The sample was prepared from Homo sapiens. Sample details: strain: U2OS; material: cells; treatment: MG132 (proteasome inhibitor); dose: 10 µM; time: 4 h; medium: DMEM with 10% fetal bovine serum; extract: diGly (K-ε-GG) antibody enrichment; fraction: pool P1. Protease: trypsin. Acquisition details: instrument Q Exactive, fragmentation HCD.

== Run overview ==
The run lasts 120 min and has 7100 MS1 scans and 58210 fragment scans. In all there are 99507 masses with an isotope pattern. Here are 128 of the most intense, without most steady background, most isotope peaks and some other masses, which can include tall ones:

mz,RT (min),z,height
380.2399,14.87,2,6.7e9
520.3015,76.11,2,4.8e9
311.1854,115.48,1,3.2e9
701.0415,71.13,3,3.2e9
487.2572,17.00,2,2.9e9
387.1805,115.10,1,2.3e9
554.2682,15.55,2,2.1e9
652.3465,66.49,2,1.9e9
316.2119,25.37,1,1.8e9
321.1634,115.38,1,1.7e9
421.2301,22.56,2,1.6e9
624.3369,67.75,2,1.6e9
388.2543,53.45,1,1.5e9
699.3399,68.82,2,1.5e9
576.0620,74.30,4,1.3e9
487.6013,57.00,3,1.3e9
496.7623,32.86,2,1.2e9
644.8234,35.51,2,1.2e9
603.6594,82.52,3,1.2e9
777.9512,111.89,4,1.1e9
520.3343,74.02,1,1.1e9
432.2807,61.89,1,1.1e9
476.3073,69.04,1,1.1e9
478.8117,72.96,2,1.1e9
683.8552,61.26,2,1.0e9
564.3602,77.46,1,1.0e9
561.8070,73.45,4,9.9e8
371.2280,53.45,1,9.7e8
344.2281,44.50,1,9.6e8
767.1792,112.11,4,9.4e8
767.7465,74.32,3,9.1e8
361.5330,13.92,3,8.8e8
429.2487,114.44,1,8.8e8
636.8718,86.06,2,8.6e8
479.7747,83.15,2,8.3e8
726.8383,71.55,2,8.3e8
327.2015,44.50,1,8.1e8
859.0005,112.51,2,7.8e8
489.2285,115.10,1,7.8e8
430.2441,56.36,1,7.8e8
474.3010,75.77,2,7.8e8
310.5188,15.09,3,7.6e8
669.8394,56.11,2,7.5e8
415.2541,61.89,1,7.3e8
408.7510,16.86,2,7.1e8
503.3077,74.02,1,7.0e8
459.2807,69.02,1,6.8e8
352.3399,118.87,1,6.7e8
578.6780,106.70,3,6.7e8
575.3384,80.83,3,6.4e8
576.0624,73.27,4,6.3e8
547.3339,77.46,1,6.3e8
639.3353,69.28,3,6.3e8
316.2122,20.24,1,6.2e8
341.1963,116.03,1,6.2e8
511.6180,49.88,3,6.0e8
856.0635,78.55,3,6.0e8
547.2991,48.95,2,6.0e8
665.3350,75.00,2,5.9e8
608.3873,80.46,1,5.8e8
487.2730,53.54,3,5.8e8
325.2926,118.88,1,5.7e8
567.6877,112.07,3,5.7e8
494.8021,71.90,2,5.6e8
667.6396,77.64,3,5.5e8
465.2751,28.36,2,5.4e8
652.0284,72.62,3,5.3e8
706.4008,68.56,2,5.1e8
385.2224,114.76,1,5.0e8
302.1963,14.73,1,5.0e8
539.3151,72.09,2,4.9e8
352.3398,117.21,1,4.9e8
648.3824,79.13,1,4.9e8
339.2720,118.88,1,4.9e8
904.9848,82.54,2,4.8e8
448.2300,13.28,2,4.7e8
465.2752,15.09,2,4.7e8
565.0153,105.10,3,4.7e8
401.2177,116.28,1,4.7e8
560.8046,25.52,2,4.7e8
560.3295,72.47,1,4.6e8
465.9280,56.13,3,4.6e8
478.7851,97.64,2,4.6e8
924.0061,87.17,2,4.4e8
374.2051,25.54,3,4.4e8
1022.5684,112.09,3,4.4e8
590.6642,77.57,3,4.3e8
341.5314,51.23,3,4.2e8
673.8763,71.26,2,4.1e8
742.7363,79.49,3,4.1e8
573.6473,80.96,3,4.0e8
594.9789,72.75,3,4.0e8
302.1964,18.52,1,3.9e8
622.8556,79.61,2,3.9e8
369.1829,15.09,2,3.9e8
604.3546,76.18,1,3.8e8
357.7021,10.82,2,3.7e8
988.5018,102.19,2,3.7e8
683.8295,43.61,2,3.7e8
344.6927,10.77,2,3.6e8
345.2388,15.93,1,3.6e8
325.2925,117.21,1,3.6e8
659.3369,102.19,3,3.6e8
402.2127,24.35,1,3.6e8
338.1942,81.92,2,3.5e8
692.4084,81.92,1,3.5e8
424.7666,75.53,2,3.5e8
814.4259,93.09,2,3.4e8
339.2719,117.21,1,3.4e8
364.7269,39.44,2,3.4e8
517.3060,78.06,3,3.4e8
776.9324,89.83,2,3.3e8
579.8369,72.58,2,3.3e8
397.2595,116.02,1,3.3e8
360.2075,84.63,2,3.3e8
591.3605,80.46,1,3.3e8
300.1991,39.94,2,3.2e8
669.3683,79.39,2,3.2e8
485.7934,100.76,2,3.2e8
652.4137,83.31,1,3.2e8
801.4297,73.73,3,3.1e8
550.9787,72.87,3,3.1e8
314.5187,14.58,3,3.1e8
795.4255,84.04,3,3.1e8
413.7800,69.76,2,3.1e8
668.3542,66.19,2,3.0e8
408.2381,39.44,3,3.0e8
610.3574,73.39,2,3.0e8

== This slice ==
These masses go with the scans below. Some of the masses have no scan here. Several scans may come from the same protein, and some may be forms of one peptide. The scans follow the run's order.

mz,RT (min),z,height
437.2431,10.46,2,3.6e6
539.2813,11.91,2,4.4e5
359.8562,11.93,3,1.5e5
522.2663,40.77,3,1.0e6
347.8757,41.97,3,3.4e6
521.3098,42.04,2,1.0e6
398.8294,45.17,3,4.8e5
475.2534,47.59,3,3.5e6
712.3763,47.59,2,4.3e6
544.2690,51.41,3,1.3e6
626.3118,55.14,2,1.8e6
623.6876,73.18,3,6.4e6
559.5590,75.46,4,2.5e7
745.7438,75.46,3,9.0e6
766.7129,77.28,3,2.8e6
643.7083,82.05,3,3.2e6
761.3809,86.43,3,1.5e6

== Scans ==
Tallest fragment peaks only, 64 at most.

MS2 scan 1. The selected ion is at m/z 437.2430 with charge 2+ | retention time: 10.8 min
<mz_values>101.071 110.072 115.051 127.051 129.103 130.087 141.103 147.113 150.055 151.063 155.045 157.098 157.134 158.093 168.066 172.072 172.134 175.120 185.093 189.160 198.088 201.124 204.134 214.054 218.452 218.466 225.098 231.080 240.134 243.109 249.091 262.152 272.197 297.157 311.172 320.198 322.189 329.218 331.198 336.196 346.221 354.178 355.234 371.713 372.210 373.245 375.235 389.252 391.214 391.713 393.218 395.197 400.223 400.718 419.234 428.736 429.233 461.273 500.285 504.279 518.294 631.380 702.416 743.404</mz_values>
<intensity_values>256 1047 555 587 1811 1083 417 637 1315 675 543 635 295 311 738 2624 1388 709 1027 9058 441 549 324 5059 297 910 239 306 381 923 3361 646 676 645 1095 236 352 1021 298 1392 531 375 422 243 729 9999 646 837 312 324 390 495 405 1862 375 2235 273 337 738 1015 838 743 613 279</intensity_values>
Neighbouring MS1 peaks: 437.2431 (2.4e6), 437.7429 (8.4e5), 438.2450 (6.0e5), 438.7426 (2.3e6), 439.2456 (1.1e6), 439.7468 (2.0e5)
Leading candidate: GNALEK[+114.0429]K (fairly high, 90%)
Source protein: Focal adhesion kinase 1 (PTK2, Q05397)
Matched peaks: y1 at 147.113, y2 at 389.252, y3 at 518.294, y4 at 631.380, y5 at 702.416, b2 at 172.072, b3 at 243.109, y1-H2O at 129.103, y1-NH3 at 130.087, y3-H2O at 500.285, y6-NH3++ at 400.223, b2-NH3 at 155.045, b3-H2O at 225.098

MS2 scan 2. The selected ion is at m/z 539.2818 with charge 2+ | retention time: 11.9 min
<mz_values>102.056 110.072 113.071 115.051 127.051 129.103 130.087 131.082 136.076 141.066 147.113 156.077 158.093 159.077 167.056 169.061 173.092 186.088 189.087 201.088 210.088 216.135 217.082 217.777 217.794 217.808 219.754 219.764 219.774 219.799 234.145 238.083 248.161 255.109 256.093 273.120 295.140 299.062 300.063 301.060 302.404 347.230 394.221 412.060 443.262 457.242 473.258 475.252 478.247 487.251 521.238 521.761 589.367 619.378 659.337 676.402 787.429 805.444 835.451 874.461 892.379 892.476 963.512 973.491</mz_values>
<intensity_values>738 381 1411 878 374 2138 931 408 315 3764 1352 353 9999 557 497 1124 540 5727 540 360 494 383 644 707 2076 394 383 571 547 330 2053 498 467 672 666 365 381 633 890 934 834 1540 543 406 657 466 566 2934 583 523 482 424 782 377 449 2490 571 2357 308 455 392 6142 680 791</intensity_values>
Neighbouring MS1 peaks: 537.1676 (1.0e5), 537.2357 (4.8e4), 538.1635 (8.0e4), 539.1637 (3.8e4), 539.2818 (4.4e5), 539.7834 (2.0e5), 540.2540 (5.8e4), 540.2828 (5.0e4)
Leading candidate: NASESK[+114.0429]LSK (high, 99%)
Source protein: U3 small nucleolar RNA-associated protein 18 homolog (UTP18, Q9Y5J1)
Matched peaks: y1 at 147.113, y2 at 234.145, y3 at 347.230, y4 at 589.367, y5 at 676.402, y6 at 805.444, y7 at 892.476, y8 at 963.512, b2 at 186.088, b3 at 273.120, y1-H2O at 129.103, y1-NH3 at 130.087, y2-H2O at 216.135, y6-H2O at 787.429, y6-H2O++ at 394.221, y7-H2O at 874.461, y8-H2O++ at 473.258, b2-NH3 at 169.061, b3-H2O at 255.109, b3-NH3 at 256.093, a2 at 158.093, int(AS-CO) at 131.082, int(AS-H2O) at 141.066, int(AS) at 159.077, int(SE-CO) at 189.087, int(SE) at 217.082, int(SK[+114.0429]L) at 443.262, imm E at 102.056

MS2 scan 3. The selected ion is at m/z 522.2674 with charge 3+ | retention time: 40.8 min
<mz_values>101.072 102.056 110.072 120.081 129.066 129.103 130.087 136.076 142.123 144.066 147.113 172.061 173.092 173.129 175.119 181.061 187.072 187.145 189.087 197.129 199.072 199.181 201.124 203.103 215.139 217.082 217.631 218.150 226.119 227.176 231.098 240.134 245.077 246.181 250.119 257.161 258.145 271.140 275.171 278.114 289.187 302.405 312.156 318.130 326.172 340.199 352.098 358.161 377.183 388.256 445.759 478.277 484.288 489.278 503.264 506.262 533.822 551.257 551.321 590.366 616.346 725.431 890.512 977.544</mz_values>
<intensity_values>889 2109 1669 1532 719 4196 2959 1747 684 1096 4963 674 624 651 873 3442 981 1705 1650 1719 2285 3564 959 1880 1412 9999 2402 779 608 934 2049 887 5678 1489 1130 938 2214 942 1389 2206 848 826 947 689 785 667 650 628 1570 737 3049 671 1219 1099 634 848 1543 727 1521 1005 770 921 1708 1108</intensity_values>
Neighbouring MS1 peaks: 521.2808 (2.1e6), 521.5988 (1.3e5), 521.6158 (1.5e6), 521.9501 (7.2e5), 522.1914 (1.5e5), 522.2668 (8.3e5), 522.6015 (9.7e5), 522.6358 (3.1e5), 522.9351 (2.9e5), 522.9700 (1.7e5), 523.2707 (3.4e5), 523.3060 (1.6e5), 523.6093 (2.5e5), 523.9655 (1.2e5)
Leading candidate: DELTESPK[+114.0429]YIQK (high, 99%)
Source protein: SERPINE1 mRNA-binding protein 1 (SERBP1, Q8NC51)
Matched peaks: y1 at 147.113, y2 at 275.171, y3 at 388.256, y4 at 551.321, y6 at 890.512, y6++ at 445.759, y7 at 977.544, y7++ at 489.278, b2 at 245.077, b3 at 358.161, y1-H2O at 129.103, y1-NH3 at 130.087, y2-H2O at 257.161, y2-NH3 at 258.145, a2 at 217.082, int(TES) at 318.130, int(PK[+114.0429]Y) at 503.264, int(PK[+114.0429]YI) at 616.346, imm Q at 101.072, imm E at 102.056, imm Y at 136.076

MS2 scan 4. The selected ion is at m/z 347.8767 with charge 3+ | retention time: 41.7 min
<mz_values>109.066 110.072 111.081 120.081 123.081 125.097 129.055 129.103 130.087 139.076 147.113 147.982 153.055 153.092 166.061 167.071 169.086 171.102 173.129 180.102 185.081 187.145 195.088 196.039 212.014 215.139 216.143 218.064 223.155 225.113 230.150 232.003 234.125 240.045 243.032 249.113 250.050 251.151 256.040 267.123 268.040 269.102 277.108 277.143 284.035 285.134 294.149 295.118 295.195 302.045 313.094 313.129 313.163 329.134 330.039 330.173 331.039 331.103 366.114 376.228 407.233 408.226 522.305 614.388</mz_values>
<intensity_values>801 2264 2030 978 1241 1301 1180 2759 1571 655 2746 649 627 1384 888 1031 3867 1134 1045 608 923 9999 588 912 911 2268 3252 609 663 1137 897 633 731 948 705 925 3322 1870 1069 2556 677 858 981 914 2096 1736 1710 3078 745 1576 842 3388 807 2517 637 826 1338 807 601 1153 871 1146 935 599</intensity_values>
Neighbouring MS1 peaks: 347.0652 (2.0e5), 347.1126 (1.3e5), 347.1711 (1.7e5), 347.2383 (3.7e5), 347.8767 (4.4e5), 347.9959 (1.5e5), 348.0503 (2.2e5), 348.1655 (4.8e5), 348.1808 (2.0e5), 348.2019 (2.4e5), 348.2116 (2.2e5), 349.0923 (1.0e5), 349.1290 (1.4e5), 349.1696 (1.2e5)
Leading candidate: LLHGTLIM[+15.9949]K (fairly high, 90%)
Source protein: Integrator complex subunit 11 (INTS11, Q5TA45)
Matched peaks: y1 at 147.113, y2 at 294.149, y3 at 407.233, y7++ at 408.226, b5 at 522.305, y1-H2O at 129.103, y1-NH3 at 130.087, y2-CH4SO at 230.150, y6-CH4SO at 614.388, y7-CH4SO++ at 376.228, imm H at 110.072

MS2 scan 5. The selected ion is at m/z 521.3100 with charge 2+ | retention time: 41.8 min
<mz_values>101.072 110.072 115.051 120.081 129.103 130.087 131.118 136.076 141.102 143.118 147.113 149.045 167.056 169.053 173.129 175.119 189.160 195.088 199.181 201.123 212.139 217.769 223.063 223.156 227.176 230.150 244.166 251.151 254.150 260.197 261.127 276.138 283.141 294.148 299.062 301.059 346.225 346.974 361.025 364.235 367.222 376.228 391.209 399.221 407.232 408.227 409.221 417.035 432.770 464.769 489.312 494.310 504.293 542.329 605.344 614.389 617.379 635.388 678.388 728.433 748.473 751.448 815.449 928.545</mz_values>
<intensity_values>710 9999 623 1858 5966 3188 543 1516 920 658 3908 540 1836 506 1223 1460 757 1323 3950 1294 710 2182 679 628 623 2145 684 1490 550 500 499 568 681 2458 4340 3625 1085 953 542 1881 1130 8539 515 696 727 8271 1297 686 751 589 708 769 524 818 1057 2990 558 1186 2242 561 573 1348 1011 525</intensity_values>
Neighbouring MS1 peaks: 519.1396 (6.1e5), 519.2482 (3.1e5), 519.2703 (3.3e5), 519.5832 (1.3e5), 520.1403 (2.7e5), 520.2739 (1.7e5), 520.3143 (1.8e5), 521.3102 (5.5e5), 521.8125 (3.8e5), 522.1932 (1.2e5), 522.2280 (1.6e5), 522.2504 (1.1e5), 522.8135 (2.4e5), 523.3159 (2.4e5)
Same neutral mass as scan 4, in a different charge state and at about the same time. Recurring here: that scan's y1, y2, y3 and y7++.
Leading candidate: LLHGTLIM[+15.9949]K (high, 99%)
Source protein: Integrator complex subunit 11 (INTS11, Q5TA45)
Matched peaks: y1 at 147.113, y2 at 294.148, y3 at 407.232, y6 at 678.388, y7 at 815.449, y7++ at 408.227, y8++ at 464.769, b2 at 227.176, b3 at 364.235, b6 at 635.388, b7 at 748.473, y1-H2O at 129.103, y1-NH3 at 130.087, y2-CH4SO at 230.150, y2-H2O at 276.138, y6-CH4SO at 614.389, y7-CH4SO at 751.448, y7-CH4SO++ at 376.228, y7-H2O++ at 399.221, y8-CH4SO++ at 432.770, b3-H2O at 346.225, b5-H2O at 504.293, b6-H2O at 617.379, a2 at 199.181, p-CH4SO++ at 489.312, int(HG) at 195.088, int(LH-CO) at 223.156, int(LH) at 251.151, int(IM[+15.9949]) at 261.127, int(LHGT) at 409.221, imm H at 110.072

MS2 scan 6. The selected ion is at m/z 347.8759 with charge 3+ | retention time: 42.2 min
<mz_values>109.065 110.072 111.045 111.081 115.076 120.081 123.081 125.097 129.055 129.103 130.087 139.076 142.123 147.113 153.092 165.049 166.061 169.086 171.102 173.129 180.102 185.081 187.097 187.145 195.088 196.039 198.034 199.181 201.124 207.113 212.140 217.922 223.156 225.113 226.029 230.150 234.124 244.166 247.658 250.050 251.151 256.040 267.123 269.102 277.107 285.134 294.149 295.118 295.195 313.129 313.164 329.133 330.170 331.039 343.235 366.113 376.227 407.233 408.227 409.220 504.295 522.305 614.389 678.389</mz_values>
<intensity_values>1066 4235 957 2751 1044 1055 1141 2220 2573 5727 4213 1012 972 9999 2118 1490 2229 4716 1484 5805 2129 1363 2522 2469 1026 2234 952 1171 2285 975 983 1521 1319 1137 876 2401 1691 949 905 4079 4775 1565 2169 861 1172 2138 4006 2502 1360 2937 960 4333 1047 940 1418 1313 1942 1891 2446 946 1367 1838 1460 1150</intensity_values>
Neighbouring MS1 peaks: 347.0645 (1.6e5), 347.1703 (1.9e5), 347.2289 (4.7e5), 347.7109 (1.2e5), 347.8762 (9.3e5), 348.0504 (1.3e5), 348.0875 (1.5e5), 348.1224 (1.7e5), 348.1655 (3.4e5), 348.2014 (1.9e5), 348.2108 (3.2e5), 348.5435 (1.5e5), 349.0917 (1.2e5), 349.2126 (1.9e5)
Same neutral mass as scan 5, in a different charge state and at about the same time. Recurring here: scan 5's y1, y2, y3, y6 and y7++.
Leading candidate: LLHGTLIM[+15.9949]K (high, 99%)
Source protein: Integrator complex subunit 11 (INTS11, Q5TA45)
Matched peaks: y1 at 147.113, y2 at 294.149, y3 at 407.233, y6 at 678.389, y7++ at 408.227, b5 at 522.305, y1-H2O at 129.103, y1-NH3 at 130.087, y2-CH4SO at 230.150, y3-CH4SO at 343.235, y6-CH4SO at 614.389, y7-CH4SO++ at 376.227, b5-H2O at 504.295, a2 at 199.181, int(LHGT) at 409.220, imm H at 110.072

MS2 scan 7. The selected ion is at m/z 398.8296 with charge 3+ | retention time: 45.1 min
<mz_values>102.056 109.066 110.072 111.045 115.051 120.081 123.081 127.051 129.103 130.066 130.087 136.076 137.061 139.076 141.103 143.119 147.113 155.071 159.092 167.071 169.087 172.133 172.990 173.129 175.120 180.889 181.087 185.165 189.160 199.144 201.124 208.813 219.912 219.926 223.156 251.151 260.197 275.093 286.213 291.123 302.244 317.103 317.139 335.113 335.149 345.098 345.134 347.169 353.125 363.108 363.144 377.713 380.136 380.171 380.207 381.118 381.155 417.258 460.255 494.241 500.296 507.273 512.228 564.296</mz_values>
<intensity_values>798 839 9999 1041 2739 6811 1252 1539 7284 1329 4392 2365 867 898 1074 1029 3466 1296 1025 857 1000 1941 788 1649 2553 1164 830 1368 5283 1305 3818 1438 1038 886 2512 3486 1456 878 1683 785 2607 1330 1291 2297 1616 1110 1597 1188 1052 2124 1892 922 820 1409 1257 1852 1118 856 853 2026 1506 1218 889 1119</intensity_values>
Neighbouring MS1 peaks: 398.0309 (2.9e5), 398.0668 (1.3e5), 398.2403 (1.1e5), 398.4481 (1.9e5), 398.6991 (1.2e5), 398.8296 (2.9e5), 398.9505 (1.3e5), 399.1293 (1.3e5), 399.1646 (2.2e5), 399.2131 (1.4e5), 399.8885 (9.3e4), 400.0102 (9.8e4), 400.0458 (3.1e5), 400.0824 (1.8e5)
Leading candidate: not identified

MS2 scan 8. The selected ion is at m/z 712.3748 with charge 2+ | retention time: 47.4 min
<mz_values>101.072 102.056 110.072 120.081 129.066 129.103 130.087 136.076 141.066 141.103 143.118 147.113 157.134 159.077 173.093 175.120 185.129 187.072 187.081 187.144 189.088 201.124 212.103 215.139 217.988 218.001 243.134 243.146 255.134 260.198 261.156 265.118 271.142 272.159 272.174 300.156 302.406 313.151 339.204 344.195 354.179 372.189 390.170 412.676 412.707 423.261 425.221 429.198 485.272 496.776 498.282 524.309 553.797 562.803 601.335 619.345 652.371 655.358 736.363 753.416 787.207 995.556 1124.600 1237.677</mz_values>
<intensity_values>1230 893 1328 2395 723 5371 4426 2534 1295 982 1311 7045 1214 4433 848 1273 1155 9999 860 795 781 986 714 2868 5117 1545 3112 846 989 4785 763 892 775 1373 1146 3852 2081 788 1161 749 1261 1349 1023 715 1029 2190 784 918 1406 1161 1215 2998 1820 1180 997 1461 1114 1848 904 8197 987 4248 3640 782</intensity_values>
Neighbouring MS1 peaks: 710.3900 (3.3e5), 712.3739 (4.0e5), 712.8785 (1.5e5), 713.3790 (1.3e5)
Leading candidate: DALEK[+114.0429]TQTYLK (high, 99%)
Source protein: BBSome complex assembly protein BBS10 (BBS10, Q8TAM1)
Matched peaks: y1 at 147.113, y2 at 260.198, y3 at 423.261, y4 at 524.309, y5 at 652.371, y6 at 753.416, y7 at 995.556, y7++ at 498.282, y8 at 1124.600, y8++ at 562.803, y9 at 1237.677, y9++ at 619.345, b2 at 187.072, b3 at 300.156, b4 at 429.198, y1-H2O at 129.103, y1-NH3 at 130.087, y8-H2O++ at 553.797, a2 at 159.077, a3 at 272.159, int(AL-CO) at 157.134, int(AL) at 185.129, int(LE-CO) at 215.139, int(LE) at 243.134, int(TY) at 265.118, int(K[+114.0429]T) at 344.195, int(EK[+114.0429]-H2O) at 354.179, int(EK[+114.0429]) at 372.189, int(LEK[+114.0429]) at 485.272, imm Q at 101.072, imm E at 102.056, imm Y at 136.076

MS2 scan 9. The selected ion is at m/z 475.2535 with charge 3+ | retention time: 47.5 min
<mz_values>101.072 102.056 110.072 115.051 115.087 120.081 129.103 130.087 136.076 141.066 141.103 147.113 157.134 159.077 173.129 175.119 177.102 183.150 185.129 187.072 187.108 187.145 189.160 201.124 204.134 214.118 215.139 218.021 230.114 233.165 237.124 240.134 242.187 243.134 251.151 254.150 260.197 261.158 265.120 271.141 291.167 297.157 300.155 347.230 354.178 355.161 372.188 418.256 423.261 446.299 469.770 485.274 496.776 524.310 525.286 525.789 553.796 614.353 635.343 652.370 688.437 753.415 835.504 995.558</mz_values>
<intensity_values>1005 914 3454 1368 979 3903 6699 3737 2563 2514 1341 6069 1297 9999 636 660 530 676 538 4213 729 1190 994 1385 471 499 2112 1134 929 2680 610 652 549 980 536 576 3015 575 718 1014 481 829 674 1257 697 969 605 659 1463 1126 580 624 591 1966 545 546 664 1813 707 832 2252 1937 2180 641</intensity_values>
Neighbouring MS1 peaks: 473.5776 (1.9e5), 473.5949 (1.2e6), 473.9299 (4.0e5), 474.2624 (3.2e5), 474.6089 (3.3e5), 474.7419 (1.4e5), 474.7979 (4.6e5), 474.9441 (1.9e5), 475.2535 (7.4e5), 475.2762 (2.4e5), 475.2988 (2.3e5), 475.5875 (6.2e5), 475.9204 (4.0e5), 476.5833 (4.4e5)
The same neutral mass as scan 8, in a different charge state and at about the same time. Recurring here: that scan's b3, y1, y2, y3, y4, y5, y6 and y7.
Leading candidate: DALEK[+114.0429]TQTYLK (high, 99%)
Source protein: BBSome complex assembly protein BBS10 (BBS10, Q8TAM1)
Matched peaks: y1 at 147.113, y2 at 260.197, y3 at 423.261, y4 at 524.310, y5 at 652.370, y6 at 753.415, y7 at 995.558, b2 at 187.072, b3 at 300.155, y1-H2O at 129.103, y1-NH3 at 130.087, y2-H2O at 242.187, y5-NH3 at 635.343, y8-H2O++ at 553.796, a2 at 159.077, int(LEK[+114.0429]) at 485.274, imm Q at 101.072, imm E at 102.056, imm Y at 136.076

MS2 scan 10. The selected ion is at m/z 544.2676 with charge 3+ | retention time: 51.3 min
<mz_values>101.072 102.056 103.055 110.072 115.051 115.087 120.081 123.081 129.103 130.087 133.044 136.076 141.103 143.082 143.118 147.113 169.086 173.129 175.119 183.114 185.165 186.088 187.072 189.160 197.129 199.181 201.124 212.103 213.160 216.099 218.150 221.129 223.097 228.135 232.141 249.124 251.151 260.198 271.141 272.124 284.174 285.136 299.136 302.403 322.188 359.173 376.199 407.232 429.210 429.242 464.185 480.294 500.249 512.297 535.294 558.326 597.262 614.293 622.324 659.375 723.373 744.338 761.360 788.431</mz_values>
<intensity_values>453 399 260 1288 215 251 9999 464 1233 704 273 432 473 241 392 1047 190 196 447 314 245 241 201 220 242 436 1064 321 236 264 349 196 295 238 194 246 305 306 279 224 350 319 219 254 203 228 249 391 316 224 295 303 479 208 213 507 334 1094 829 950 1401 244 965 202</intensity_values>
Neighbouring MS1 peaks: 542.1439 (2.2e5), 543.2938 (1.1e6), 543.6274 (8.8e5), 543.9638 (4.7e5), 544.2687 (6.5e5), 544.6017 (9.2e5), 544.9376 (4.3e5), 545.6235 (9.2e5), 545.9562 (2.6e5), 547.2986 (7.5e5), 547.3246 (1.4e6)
Leading candidate: K[+114.0429]GEANFFTSQM[+15.9949]IK (high, 99%)
Source protein: Integrator complex subunit 11 (INTS11, Q5TA45)
Matched peaks: y1 at 147.113, y2 at 260.198, y3 at 407.232, y4 at 535.294, y5 at 622.324, y6 at 723.373, b3 at 429.210, b4 at 500.249, b5 at 614.293, b6 at 761.360, y1-H2O at 129.103, y1-NH3 at 130.087, y5-CH4SO at 558.326, y6-CH4SO at 659.375, b5-NH3 at 597.262, b5-NH3++ at 299.136, b6-NH3 at 744.338, int(AN) at 186.088, int(GE) at 187.072, int(SQ) at 216.099, int(FT-CO) at 221.129, int(FT) at 249.124, int(TSQM[+15.9949]) at 464.185, imm Q at 101.072, imm E at 102.056, imm F at 120.081

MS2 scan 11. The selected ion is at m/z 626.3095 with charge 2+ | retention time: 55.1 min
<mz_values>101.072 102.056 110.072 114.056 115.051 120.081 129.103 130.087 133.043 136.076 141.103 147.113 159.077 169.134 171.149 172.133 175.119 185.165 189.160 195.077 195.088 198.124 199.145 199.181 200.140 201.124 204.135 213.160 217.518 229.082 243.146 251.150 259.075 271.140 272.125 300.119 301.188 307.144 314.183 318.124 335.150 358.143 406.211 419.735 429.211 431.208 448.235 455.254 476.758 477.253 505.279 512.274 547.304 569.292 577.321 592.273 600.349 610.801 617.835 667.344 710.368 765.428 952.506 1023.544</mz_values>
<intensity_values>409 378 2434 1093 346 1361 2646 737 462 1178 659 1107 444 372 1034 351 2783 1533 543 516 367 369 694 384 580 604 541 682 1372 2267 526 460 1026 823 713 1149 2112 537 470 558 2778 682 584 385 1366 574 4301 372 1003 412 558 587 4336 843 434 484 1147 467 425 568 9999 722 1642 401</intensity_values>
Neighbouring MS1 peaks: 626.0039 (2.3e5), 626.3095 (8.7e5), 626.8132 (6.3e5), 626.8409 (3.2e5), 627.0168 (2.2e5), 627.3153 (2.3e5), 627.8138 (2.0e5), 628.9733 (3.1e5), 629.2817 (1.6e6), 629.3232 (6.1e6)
Leading candidate: [+42.0106]-ADAK[+114.0429]YVLC[+57.0215]R (high, 99%)
Source protein: PWWP domain-containing DNA repair factor 3A (PWWP3A, Q2TAK8)
Matched peaks: y1 at 175.119, y2 at 335.150, y3 at 448.235, y4 at 547.304, y5 at 710.368, y6 at 952.506, y6++ at 476.758, y7 at 1023.544, y7++ at 512.274, b1 at 114.056, b2 at 229.082, b3 at 300.119, y2-NH3 at 318.124, y3-NH3 at 431.208, a3 at 272.125, int(VL-CO) at 185.165, int(VL) at 213.160, int(AK[+114.0429]) at 314.183, int(K[+114.0429]Y) at 406.211, int(DAK[+114.0429]) at 429.211, int(K[+114.0429]YV) at 505.279, int(DAK[+114.0429]Y) at 592.273, imm C(cam) at 133.043, imm Y at 136.076

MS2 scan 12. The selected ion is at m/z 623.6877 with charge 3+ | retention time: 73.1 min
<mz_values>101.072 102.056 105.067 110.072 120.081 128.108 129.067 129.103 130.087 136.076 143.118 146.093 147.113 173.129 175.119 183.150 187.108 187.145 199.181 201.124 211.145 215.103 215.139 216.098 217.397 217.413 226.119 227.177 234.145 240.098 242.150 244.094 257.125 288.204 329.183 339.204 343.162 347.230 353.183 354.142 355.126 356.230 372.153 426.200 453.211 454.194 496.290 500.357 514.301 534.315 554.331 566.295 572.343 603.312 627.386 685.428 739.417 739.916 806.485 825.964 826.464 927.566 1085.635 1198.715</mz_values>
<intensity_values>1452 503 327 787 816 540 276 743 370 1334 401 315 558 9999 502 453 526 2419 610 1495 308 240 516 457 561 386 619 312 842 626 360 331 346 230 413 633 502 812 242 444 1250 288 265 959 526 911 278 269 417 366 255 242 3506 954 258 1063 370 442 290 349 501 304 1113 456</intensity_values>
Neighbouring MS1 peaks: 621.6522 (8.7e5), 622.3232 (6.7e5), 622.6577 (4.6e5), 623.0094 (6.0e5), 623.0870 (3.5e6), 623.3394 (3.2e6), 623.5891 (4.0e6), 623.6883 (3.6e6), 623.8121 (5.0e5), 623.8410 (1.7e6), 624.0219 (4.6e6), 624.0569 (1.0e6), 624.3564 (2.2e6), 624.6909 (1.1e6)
Leading candidate: SIQQDVLGTK[+114.0429]LPQLSK (high, 99%)
Source protein: PWWP domain-containing DNA repair factor 3A (PWWP3A, Q2TAK8)
Matched peaks: y1 at 147.113, y2 at 234.145, y3 at 347.230, y5 at 572.343, y6 at 685.428, y7 at 927.566, y9 at 1085.635, y10 at 1198.715, b2 at 201.124, b3 at 329.183, y1-H2O at 129.103, y1-NH3 at 130.087, y5-H2O at 554.331, y9-H2O++ at 534.315, y14-H2O++ at 825.964, y14-NH3++ at 826.464, a2 at 173.129, int(LP-CO) at 183.150, int(DV-CO) at 187.108, int(LP) at 211.145, int(DV) at 215.103, int(QD-CO) at 216.098, int(PQ) at 226.119, int(IQ) at 242.150, int(QD) at 244.094, int(QQ) at 257.125, int(LPQ) at 339.204, int(QDV) at 343.162, int(K[+114.0429]L) at 356.230, int(QQD) at 372.153, int(LGTK[+114.0429]) at 514.301, imm Q at 101.072

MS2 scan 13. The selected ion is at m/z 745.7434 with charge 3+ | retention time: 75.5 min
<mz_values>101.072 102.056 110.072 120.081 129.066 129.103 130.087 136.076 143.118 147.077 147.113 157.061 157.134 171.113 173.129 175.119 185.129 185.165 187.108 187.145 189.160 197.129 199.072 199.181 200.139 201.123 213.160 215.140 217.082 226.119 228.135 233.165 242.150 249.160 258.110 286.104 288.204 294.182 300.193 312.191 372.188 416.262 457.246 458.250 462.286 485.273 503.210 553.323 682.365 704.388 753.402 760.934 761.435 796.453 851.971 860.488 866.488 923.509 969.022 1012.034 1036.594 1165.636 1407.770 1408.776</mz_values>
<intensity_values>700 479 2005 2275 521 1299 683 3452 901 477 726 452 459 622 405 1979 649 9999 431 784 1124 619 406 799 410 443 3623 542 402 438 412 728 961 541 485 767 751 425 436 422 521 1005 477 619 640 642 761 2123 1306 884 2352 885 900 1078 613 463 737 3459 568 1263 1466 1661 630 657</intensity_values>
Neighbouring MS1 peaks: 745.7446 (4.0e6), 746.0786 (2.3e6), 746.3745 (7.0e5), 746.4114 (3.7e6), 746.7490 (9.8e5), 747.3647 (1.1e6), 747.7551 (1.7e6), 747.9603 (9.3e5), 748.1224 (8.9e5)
Leading candidate: LVSSEQALK[+114.0429]ELGLAEHQLR (high, 99%)
Source protein: Integrator complex subunit 11 (INTS11, Q5TA45)
Matched peaks: y1 at 175.119, y2 at 288.204, y3 at 416.262, y4 at 553.323, y5 at 682.365, y6 at 753.402, y7 at 866.488, y8 at 923.509, y9 at 1036.594, y10 at 1165.636, y11 at 1407.770, y11++ at 704.388, y12++ at 760.934, y13++ at 796.453, y14++ at 860.488, y17++ at 1012.034, b2 at 213.160, b3 at 300.193, y14-NH3++ at 851.971, a2 at 185.165, int(LG-CO) at 143.118, int(AL-CO) at 157.134, int(LG) at 171.113, int(AL) at 185.129, int(VS) at 187.108, int(SE-H2O) at 199.072, int(SE) at 217.082, int(QL) at 242.150, int(EQ) at 258.110, int(K[+114.0429]E) at 372.188, int(LK[+114.0429]E) at 485.273, imm Q at 101.072, imm E at 102.056, imm H at 110.072, y12++ 13C at 761.435, y11 13C at 1408.776

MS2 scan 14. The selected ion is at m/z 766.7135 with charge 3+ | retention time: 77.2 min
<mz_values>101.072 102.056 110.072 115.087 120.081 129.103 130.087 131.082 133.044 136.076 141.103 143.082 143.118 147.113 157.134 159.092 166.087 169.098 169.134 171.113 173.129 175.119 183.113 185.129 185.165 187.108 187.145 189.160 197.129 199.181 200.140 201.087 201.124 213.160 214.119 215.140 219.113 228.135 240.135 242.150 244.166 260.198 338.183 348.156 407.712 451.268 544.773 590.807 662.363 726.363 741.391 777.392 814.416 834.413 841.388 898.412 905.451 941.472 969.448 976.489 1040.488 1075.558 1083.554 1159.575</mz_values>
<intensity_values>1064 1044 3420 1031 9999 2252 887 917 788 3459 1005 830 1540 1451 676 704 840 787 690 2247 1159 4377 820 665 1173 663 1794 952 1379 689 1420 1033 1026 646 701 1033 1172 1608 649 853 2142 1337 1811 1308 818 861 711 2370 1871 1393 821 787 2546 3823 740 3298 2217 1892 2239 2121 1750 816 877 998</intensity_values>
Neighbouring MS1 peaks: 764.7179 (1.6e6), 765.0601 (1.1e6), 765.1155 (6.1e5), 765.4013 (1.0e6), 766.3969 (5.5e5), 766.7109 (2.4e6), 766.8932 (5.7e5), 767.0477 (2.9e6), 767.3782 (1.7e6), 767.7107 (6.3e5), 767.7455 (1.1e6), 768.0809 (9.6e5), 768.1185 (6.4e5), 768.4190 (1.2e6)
Leading candidate: GK[+114.0429]DVNLAEFAVAAGDQM[+15.9949]LYR (high, 99%)
Source protein: Matrix remodeling-associated protein 8 (MXRA8, Q9BRK3)
Matched peaks: y1 at 175.119, y2 at 338.183, y3 at 451.268, y5 at 726.363, y6 at 841.388, y7 at 898.412, y8 at 969.448, y9 at 1040.488, b6 at 741.391, b8 at 941.472, b9++ at 544.773, b10 at 1159.575, y5-CH4SO at 662.363, y6-CH4SO at 777.392, y7-CH4SO at 834.413, y8-CH4SO at 905.451, y9-CH4SO at 976.489, y10-CH4SO at 1075.558, int(AVA) at 242.150, int(AEF) at 348.156, imm Q at 101.072, imm E at 102.056, imm F at 120.081, imm Y at 136.076

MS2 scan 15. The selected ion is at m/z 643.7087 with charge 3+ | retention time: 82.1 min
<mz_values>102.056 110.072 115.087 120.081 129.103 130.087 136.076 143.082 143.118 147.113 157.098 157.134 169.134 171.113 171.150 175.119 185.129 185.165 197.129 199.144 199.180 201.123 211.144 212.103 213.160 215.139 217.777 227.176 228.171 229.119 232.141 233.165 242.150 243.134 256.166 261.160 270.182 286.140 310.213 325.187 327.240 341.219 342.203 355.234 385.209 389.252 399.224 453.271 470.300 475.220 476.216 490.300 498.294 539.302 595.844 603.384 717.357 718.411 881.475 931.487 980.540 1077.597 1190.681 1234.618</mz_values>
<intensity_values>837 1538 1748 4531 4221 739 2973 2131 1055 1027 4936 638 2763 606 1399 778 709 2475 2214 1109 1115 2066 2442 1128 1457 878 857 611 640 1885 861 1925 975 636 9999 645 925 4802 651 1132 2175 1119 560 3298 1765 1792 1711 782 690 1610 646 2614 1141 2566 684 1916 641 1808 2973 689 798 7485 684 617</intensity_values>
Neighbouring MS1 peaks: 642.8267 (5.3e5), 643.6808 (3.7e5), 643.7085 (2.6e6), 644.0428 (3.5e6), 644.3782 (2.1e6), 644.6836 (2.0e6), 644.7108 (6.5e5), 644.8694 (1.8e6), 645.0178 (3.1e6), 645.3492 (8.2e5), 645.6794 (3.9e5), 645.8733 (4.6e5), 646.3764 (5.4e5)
Leading candidate: AAIVVGVELPVYDITK[+114.0429]K (high, 99%)
Source protein: Kidney mitochondrial carrier protein 1 (SLC25A30, Q5SVS4) (or a close relative)
Matched peaks: y1 at 147.113, y2 at 389.252, y3 at 490.300, y4 at 603.384, y5 at 718.411, y6 at 881.475, y7 at 980.540, y8 at 1077.597, y8++ at 539.302, y9 at 1190.681, y9++ at 595.844, b2 at 143.082, b3 at 256.166, b4 at 355.234, y1-H2O at 129.103, y1-NH3 at 130.087, a2 at 115.087, a3 at 228.171, a4 at 327.240, int(GVE) at 286.140, int(LPV) at 310.213, int(VEL) at 342.203, int(VGVE) at 385.209, int(GVEL) at 399.224, int(PVYD) at 475.220, imm E at 102.056, imm Y at 136.076

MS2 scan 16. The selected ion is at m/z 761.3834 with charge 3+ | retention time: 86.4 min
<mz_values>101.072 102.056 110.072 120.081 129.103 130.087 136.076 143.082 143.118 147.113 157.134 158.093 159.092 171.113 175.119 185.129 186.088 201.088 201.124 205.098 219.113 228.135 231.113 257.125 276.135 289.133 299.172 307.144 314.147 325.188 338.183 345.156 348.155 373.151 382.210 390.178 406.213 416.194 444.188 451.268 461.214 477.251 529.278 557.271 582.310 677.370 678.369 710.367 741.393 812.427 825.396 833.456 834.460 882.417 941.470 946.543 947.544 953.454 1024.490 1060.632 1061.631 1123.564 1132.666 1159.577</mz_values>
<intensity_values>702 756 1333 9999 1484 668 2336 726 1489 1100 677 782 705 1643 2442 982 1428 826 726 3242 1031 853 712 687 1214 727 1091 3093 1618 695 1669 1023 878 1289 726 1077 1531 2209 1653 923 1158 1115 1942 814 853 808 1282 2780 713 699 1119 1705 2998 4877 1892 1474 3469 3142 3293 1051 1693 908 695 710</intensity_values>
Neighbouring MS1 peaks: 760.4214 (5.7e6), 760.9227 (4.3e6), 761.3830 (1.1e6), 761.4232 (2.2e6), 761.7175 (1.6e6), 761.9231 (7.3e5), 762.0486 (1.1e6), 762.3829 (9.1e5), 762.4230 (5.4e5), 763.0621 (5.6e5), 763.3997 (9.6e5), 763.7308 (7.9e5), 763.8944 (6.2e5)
Against scan 14, this peptide measures about 15.99 Da lighter. Shared peaks include that scan's b6, b8, b10, y1, y2 and y3. Moved by the same mass: scan 14's y5 to 710.367, y6 to 825.396, y7 to 882.417, y8 to 953.454, y9 to 1024.490.
Leading candidate: GK[+114.0429]DVNLAEFAVAAGDQMLYR (high, 99%)
Source protein: Matrix remodeling-associated protein 8 (MXRA8, Q9BRK3)
Matched peaks: y1 at 175.119, y2 at 338.183, y3 at 451.268, y4 at 582.310, y5 at 710.367, y6 at 825.396, y7 at 882.417, y8 at 953.454, y9 at 1024.490, y10 at 1123.564, b6 at 741.393, b7 at 812.427, b8 at 941.470, b10 at 1159.577, y1-NH3 at 158.093, int(NLA) at 299.172, int(AEF) at 348.155, imm Q at 101.072, imm E at 102.056, imm F at 120.081, imm Y at 136.076
Looks chimeric with: FGANAILGVSLAVC[+57.0215]K [z=2] - y1 at 147.113, b2 at 205.098, b3 at 276.135, y2 at 307.144, b4 at 390.178, y3 at 406.213, b5 at 461.214, y4 at 477.251, y6 at 677.370, y8 at 833.456, y9 at 946.543

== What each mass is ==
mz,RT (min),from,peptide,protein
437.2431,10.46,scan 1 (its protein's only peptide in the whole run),GNALEK[+114.0429]K,PTK2 (rests on one peptide)
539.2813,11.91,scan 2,NASESK[+114.0429]LSK,UTP18
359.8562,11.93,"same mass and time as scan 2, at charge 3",NASESK[+114.0429]LSK,UTP18
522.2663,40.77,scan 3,DELTESPK[+114.0429]YIQK,SERBP1
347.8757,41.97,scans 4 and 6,LLHGTLIM[+15.9949]K,INTS11
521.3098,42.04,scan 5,LLHGTLIM[+15.9949]K,INTS11
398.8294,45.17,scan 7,unassigned,-
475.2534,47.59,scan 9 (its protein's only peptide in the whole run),DALEK[+114.0429]TQTYLK,BBS10 (rests on one peptide)
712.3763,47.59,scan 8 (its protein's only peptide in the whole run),DALEK[+114.0429]TQTYLK,BBS10 (rests on one peptide)
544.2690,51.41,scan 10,K[+114.0429]GEANFFTSQM[+15.9949]IK,INTS11
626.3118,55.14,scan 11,[+42.0106]-ADAK[+114.0429]YVLC[+57.0215]R,PWWP3A
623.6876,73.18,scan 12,SIQQDVLGTK[+114.0429]LPQLSK,PWWP3A
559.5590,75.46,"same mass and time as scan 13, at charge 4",LVSSEQALK[+114.0429]ELGLAEHQLR,INTS11
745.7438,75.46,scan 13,LVSSEQALK[+114.0429]ELGLAEHQLR,INTS11
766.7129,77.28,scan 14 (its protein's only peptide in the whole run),GK[+114.0429]DVNLAEFAVAAGDQM[+15.9949]LYR,MXRA8 (rests on one peptide)
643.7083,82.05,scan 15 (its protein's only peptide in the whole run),AAIVVGVELPVYDITK[+114.0429]K,SLC25A30 (or a close relative) (rests on one peptide)
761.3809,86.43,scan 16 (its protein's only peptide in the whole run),GK[+114.0429]DVNLAEFAVAAGDQMLYR,MXRA8 (rests on one peptide)

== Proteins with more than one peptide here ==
- Scans 4, 5, 6, 10 and 13: 3 peptides of Integrator complex subunit 11 (INTS11, Q5TA45). These scans cover residues 115-127, 478-486 and 492-510 of its 600 residues.
- Scans 11 and 12: 2 peptides of PWWP domain-containing DNA repair factor 3A (PWWP3A, Q2TAK8). These scans cover residues 2-10 and 523-538 of its 710 residues.